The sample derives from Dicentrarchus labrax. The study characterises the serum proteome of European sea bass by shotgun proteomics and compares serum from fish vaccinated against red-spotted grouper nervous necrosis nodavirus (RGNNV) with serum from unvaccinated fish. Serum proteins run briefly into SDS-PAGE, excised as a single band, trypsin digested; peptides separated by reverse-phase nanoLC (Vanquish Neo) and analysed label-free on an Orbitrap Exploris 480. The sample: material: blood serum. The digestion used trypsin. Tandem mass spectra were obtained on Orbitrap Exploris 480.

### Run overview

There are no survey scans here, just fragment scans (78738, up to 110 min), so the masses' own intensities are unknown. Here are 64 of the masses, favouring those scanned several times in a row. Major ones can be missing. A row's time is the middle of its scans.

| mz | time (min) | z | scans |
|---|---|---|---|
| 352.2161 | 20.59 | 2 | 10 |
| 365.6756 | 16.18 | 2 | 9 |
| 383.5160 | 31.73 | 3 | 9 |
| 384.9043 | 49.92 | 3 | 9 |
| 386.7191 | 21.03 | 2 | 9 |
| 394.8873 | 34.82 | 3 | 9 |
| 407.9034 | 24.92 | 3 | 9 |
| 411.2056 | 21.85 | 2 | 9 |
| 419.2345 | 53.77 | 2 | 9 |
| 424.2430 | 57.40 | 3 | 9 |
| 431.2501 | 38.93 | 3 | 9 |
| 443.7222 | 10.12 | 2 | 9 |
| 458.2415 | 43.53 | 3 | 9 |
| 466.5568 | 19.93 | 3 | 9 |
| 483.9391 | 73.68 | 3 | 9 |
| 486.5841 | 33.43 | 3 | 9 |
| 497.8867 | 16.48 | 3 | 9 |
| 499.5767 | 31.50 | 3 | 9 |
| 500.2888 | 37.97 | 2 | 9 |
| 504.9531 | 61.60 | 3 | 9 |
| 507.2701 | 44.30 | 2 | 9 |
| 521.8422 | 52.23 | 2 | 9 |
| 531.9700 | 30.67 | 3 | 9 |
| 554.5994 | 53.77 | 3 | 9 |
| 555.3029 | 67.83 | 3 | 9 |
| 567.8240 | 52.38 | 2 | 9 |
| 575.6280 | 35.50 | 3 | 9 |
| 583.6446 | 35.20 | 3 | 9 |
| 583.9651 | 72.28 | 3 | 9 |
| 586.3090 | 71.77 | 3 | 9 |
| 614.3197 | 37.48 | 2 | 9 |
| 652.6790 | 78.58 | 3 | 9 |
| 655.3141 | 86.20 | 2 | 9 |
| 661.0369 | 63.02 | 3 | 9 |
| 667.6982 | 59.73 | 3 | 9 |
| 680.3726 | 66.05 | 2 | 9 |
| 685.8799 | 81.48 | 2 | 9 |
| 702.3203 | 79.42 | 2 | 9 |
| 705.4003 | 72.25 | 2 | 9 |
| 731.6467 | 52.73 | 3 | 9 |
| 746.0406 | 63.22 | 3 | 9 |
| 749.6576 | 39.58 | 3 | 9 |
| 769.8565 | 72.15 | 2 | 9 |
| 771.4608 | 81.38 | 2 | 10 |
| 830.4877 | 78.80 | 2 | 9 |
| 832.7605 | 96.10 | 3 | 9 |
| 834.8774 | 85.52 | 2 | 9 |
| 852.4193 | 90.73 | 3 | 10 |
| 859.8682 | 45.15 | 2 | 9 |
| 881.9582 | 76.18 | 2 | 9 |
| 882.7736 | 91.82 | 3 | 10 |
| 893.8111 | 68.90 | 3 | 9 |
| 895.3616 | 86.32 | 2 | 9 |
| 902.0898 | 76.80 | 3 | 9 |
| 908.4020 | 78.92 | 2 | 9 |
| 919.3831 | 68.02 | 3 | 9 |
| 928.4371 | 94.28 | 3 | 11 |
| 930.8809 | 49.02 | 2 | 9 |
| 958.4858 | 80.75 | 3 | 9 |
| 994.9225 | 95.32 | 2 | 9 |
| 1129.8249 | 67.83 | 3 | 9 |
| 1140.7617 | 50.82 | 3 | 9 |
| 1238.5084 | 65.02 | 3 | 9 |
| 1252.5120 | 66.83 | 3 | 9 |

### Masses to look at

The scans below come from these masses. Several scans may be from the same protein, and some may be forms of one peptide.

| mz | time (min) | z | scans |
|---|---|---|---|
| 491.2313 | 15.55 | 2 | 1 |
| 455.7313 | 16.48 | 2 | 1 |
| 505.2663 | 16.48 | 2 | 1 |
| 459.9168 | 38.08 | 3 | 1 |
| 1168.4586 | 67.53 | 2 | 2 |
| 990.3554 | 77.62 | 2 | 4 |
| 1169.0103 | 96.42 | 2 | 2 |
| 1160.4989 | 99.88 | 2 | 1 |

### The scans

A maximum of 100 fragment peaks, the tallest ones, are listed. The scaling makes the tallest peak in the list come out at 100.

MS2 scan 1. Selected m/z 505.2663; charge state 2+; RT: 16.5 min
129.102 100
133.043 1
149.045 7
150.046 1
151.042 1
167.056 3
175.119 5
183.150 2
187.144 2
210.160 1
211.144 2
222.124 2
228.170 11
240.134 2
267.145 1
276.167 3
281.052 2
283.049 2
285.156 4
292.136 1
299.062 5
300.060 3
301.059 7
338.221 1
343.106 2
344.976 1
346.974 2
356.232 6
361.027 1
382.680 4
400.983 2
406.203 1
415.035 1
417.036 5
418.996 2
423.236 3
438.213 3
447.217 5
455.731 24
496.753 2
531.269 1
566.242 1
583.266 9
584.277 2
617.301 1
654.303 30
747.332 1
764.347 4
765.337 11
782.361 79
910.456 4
Possible identities:
* VKQAC(+57.02)FTR [confident, 99%]
Peak assignments: y1 = 175.119, y2 = 276.167, y3 = 423.236, y4 = 583.266, y4++ = 292.136, y5 = 654.303, y6 = 782.361, y7 = 910.456, y7++ = 455.731, b2 = 228.170, b3 = 356.232, y4-NH3 = 566.242, y6-H2O = 764.347, y6-NH3 = 765.337, y6-H2O++ = 382.680, y7-NH3++ = 447.217, b2-H2O = 210.160, b2-NH3 = 211.144, b3-H2O = 338.221, precursor-NH3++ = 496.753, Imm-C(cam) = 133.043

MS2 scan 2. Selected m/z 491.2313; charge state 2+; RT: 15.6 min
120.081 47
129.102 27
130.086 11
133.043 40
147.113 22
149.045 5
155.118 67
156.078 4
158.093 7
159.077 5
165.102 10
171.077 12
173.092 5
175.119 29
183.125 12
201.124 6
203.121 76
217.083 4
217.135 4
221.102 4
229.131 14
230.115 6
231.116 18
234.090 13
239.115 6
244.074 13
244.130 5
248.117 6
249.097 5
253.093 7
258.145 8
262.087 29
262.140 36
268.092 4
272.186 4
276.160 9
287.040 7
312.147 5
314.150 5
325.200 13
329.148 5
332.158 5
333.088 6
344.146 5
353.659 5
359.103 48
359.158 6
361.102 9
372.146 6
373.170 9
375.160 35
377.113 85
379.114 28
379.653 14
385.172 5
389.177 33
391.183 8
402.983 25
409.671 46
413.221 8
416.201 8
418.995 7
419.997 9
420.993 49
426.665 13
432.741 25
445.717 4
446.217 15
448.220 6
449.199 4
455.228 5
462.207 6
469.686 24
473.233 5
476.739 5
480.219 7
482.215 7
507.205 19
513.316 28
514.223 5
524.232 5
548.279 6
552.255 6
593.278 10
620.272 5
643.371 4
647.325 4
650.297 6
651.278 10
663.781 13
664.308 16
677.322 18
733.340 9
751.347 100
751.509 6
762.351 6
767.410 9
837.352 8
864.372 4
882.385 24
Possible identities:
* KEMTSEEK [doubtful, 30%]
* something else [leaning, 70%]
Peak assignments: y1 = 147.113, y5 = 593.278, b2 = 258.145, b6++ = 353.659, y1-H2O = 129.102, y1-NH3 = 130.086

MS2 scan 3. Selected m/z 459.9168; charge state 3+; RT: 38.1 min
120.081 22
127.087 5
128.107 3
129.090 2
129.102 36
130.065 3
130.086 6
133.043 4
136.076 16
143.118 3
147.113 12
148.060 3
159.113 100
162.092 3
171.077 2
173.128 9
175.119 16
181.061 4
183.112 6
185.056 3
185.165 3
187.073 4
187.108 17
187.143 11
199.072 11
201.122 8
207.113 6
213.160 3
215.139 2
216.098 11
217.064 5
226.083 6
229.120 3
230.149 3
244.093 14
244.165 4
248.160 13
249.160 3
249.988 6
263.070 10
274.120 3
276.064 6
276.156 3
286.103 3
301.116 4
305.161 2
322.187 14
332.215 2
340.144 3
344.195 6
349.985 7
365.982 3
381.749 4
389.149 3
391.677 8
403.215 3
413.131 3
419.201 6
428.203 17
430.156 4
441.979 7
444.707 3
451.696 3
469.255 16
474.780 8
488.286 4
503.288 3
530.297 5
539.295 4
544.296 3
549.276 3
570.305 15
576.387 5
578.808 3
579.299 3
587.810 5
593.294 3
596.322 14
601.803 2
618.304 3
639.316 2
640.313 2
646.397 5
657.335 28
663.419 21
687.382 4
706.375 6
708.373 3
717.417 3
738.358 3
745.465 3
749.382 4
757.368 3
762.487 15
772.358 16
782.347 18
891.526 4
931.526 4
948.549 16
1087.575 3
Possible identities: no confident match

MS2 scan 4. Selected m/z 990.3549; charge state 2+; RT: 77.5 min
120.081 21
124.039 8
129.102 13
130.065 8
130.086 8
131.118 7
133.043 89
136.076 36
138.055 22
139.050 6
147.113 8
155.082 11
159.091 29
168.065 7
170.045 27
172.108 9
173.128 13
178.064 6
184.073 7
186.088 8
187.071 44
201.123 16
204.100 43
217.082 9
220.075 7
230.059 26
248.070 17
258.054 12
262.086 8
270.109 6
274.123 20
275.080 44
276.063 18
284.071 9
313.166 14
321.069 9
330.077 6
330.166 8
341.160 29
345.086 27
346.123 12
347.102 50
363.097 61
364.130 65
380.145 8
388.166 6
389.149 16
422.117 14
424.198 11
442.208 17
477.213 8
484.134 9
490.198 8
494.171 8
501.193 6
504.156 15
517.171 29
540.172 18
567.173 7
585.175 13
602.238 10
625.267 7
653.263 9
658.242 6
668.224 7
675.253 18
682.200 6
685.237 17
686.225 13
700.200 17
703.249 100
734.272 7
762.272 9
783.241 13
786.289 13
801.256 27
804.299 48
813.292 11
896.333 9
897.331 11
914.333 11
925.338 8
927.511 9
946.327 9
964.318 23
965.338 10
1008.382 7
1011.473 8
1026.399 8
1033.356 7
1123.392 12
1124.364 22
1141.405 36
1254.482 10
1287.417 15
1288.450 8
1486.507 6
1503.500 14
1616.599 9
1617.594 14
Possible identities:
* C(+57.02)SDPGWTC(+57.02)C(+57.02)YTDLC(+57.02)NA [confident, 99%]
Peak assignments: y2 = 204.100, y3 = 364.130, y4 = 477.213, y13 = 1617.594, b2 = 248.070, b3 = 363.097, b5 = 517.171, b6 = 703.249, b7 = 804.299, b8 = 964.318, b9 = 1124.364, b10 = 1287.417, b12 = 1503.500, b13 = 1616.599, y2-H2O = 186.088, y2-NH3 = 187.071, y3-NH3 = 347.102, b2-H2O = 230.059, b3-H2O = 345.086, b6-H2O = 685.237, b7-H2O = 786.289, b8-H2O = 946.327, a1 = 133.043, a2 = 220.075, a6 = 675.253, internal PG = 155.082, internal TD = 217.082, internal TC(+57.02) = 262.086, internal DPG = 270.109, internal LC(+57.02) = 274.123, internal C(+57.02)N = 275.080, internal C(+57.02)C(+57.02) = 321.069, internal TDL = 330.166, internal PGW = 341.160, internal YTD = 380.145, internal LC(+57.02)N = 388.166, internal DLC(+57.02) = 389.149, internal TC(+57.02)C(+57.02) = 422.117, internal PGWT = 442.208, internal C(+57.02)C(+57.02)Y = 484.134, internal TDLC(+57.02) = 490.198, internal PGWTC(+57.02) = 602.238, internal PGWTC(+57.02)C(+57.02) = 762.272, Imm-Y = 136.076, Imm-W = 159.091

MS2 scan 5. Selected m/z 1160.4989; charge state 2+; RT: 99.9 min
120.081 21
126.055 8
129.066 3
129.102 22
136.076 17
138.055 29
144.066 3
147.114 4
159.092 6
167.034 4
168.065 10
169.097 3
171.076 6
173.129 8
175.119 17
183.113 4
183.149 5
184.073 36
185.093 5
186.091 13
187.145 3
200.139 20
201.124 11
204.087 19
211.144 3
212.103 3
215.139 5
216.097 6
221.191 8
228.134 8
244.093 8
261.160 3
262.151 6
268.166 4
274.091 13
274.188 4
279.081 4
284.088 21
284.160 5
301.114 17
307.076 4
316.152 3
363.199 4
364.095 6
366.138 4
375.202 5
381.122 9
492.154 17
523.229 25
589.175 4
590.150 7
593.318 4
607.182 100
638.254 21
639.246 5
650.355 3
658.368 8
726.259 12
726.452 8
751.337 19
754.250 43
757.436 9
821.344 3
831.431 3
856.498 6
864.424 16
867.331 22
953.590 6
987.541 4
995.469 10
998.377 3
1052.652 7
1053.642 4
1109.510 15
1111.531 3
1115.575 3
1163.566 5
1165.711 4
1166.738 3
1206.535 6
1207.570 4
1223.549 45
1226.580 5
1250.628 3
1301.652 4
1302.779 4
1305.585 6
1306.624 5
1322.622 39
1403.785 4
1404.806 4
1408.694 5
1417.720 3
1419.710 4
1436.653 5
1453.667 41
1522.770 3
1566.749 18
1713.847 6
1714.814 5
Possible identities:
* C(+39.99)YGQDFLMVNNMLLDC(+57.02)TSR [leaning, 75%]
* something else [doubtful, 25%]
Peak assignments: y1 = 175.119, y2 = 262.151, y3 = 363.199, y4 = 523.229, y5 = 638.254, y6 = 751.337, y7 = 864.424, y8 = 995.469, y9 = 1109.510, y10 = 1223.549, y11 = 1322.622, y12 = 1453.667, y13 = 1566.749, b2 = 307.076, b3 = 364.095, b4 = 492.154, b5 = 607.182, b6 = 754.250, b7 = 867.331, b8 = 998.377, y10-NH3 = 1206.535, y11-NH3 = 1305.585, b5-H2O = 589.175, b5-NH3 = 590.150, a2 = 279.081, a6 = 726.259, internal QD-CO = 216.097, internal QD = 244.093, internal FL = 261.160, internal GQD = 301.114, Imm-F = 120.081, Imm-Y = 136.076

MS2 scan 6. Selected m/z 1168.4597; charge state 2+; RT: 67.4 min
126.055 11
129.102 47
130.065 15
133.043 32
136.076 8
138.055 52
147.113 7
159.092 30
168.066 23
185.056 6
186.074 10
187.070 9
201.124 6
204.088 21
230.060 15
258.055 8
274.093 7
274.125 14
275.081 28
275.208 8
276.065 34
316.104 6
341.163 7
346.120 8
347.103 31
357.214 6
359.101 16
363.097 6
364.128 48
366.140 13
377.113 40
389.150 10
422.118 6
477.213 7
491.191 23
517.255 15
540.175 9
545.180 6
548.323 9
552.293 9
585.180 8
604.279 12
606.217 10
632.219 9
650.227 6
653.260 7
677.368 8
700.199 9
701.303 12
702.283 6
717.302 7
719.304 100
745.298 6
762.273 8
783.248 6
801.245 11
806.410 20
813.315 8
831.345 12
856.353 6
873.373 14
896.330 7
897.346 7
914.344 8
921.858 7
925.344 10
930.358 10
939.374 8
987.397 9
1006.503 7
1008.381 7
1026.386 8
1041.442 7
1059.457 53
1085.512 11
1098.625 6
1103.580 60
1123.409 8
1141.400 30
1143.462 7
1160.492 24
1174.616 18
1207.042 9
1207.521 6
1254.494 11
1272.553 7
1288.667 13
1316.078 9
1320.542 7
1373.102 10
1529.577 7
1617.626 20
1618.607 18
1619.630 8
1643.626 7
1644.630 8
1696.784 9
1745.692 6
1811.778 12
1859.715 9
Against scan 4, the neutral mass is about 356.21 Da heavier. Recurring here: that scan's y3, y4 and y13. Moved by the same mass: that scan's b2 to 604.279 (b5 here), b3 to 719.304 (b6 here), b5 to 873.373 (b8 here), b6 to 1059.457 (b9 here), b7 to 1160.492 (b10 here).
Possible identities:
* LDKC(+57.02)SDPGWTC(+57.02)C(+57.02)YTDLC(+57.02)NA [confident, 99%]
Peak assignments: y3 = 364.128, y4 = 477.213, y7 = 856.353, y13 = 1617.626, b3 = 357.214, b5 = 604.279, b6 = 719.304, b8 = 873.373, b9 = 1059.457, b10 = 1160.492, b11 = 1320.542, b13 = 1643.626, b15 = 1859.715, b15++ = 930.358, y2-NH3 = 187.070, y3-H2O = 346.120, y3-NH3 = 347.103, b6-H2O = 701.303, b6-NH3 = 702.283, b9-H2O = 1041.442, b10-NH3 = 1143.462, b13-H2O++ = 813.315, b15-NH3++ = 921.858, a2 = 201.124, internal PGW = 341.163, internal C(+57.02)SD = 363.097, internal DLC(+57.02) = 389.150, internal TC(+57.02)C(+57.02) = 422.118, internal DKC(+57.02)S = 491.191, internal C(+57.02)YTD = 540.175, internal TC(+57.02)C(+57.02)Y = 585.180, internal PGWTC(+57.02)C(+57.02) = 762.273, Imm-C(cam) = 133.043, Imm-Y = 136.076, Imm-W = 159.092, b13 isotope = 1644.630

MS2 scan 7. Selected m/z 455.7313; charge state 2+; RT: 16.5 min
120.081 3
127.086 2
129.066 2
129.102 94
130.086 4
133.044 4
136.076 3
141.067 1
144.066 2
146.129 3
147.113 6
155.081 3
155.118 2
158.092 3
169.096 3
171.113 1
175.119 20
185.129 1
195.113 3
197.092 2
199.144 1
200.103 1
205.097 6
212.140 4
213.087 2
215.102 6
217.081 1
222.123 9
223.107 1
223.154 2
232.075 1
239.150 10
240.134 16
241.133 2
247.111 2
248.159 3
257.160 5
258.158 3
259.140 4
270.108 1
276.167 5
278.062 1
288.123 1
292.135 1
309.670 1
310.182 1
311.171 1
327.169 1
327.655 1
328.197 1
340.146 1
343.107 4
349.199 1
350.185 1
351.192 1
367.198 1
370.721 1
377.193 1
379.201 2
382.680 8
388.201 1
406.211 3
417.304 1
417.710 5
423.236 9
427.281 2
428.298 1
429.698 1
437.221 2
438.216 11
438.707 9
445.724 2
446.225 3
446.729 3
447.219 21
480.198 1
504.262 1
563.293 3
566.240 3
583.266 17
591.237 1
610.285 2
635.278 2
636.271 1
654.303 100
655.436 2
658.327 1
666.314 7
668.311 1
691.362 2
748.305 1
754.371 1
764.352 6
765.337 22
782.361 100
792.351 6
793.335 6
Against scan 1, this peptide measures about 99.07 Da lighter. Shared peaks include that scan's y1, y2, y3, y4, y4++, y5 and y6. Moved by the same mass: scan 1's b3 to 257.160 (b2 here).
Possible identities:
* KQAC(+57.02)FTR [confident, 99%]
Peak assignments: y1 = 175.119, y2 = 276.167, y3 = 423.236, y4 = 583.266, y4++ = 292.135, y5 = 654.303, y5++ = 327.655, y6 = 782.361, b2 = 257.160, b3 = 328.197, y1-NH3 = 158.092, y2-H2O = 258.158, y2-NH3 = 259.140, y3-NH3 = 406.211, y4-NH3 = 566.240, y6-H2O = 764.352, y6-NH3 = 765.337, y6-H2O++ = 382.680, b2-H2O = 239.150, b2-NH3 = 240.134, b3-NH3 = 311.171, precursor-H2O++ = 446.729, precursor-NH3++ = 447.219, internal QA = 200.103, internal AC(+57.02) = 232.075, Imm-F = 120.081, Imm-C(cam) = 133.044

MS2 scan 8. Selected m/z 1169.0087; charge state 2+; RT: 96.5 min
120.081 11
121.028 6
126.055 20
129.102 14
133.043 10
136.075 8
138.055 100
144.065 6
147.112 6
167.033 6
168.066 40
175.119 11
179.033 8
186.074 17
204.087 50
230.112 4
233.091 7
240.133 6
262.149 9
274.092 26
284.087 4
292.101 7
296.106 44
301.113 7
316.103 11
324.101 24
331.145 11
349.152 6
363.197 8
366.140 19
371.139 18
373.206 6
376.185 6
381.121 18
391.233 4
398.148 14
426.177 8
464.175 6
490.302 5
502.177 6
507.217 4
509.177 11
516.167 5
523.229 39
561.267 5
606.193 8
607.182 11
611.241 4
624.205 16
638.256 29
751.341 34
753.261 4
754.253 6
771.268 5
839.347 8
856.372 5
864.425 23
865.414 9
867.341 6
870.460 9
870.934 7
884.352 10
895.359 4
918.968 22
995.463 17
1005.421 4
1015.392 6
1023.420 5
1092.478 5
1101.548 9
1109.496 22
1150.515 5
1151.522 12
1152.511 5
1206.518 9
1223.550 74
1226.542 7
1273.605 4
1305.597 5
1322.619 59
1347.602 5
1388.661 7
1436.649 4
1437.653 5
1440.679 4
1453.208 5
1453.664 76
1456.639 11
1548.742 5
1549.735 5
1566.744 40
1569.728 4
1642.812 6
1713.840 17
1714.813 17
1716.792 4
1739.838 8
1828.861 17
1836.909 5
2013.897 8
Possible identities:
* C(+57.02)YGQDFLMVNNMLLDC(+57.02)TSR [confident, 99%]
Peak assignments: y1 = 175.119, y2 = 262.149, y3 = 363.197, y4 = 523.229, y5 = 638.256, y6 = 751.341, y7 = 864.425, y8 = 995.463, y9 = 1109.496, y10 = 1223.550, y11 = 1322.619, y12 = 1453.664, y13 = 1566.744, y14 = 1713.840, y15 = 1828.861, y17 = 2013.897, b2 = 324.101, b3 = 381.121, b4 = 509.177, b5 = 624.205, b6 = 771.268, b7 = 884.352, b8 = 1015.392, y9-NH3 = 1092.478, y10-NH3 = 1206.518, y11-NH3 = 1305.597, y12-NH3 = 1436.649, y13-H2O = 1548.742, y13-NH3 = 1549.735, b5-H2O = 606.193, b5-NH3 = 607.182, b6-H2O = 753.261, b6-NH3 = 754.253, b7-NH3 = 867.341, a1 = 133.043, a2 = 296.106, internal GQD = 301.113, internal YGQ = 349.152, internal DFL = 376.185, internal YGQD = 464.175, Imm-F = 120.081, Imm-Y = 136.075, y12-NH3 isotope = 1437.653

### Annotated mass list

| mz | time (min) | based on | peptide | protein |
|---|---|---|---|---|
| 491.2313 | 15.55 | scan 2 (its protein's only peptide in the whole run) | KEMTSEEK (only a guess) | DNA topoisomerase I (A0A8C4F603), if the peptide is right (rests on one peptide) |
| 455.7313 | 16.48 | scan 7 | KQAC(+57.02)FTR | Uncharacterized protein (A0A8P4G9E3) |
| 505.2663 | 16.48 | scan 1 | VKQAC(+57.02)FTR | Uncharacterized protein (A0A8P4G9E3) |
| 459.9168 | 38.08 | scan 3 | unassigned | - |
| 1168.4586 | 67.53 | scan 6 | LDKC(+57.02)SDPGWTC(+57.02)C(+57.02)YTDLC(+57.02)NA | Uncharacterized protein (A0A8P4G9E3) |
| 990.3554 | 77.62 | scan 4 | C(+57.02)SDPGWTC(+57.02)C(+57.02)YTDLC(+57.02)NA | Uncharacterized protein (A0A8P4G9E3) |
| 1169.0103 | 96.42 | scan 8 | C(+57.02)YGQDFLMVNNMLLDC(+57.02)TSR | Uncharacterized protein (A0A8P4G9E3) |
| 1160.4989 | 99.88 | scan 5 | C(+39.99)YGQDFLMVNNMLLDC(+57.02)TSR (uncertain) | Uncharacterized protein (A0A8P4G9E3), if the peptide is right |

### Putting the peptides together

- Scans 1, 4, 6, 7 and 8: 5 peptides of Uncharacterized protein (A0A8P4G9E3). These scans cover residues 108-134 and 144-162 of its 162 residues. Scan 5 may belong here too.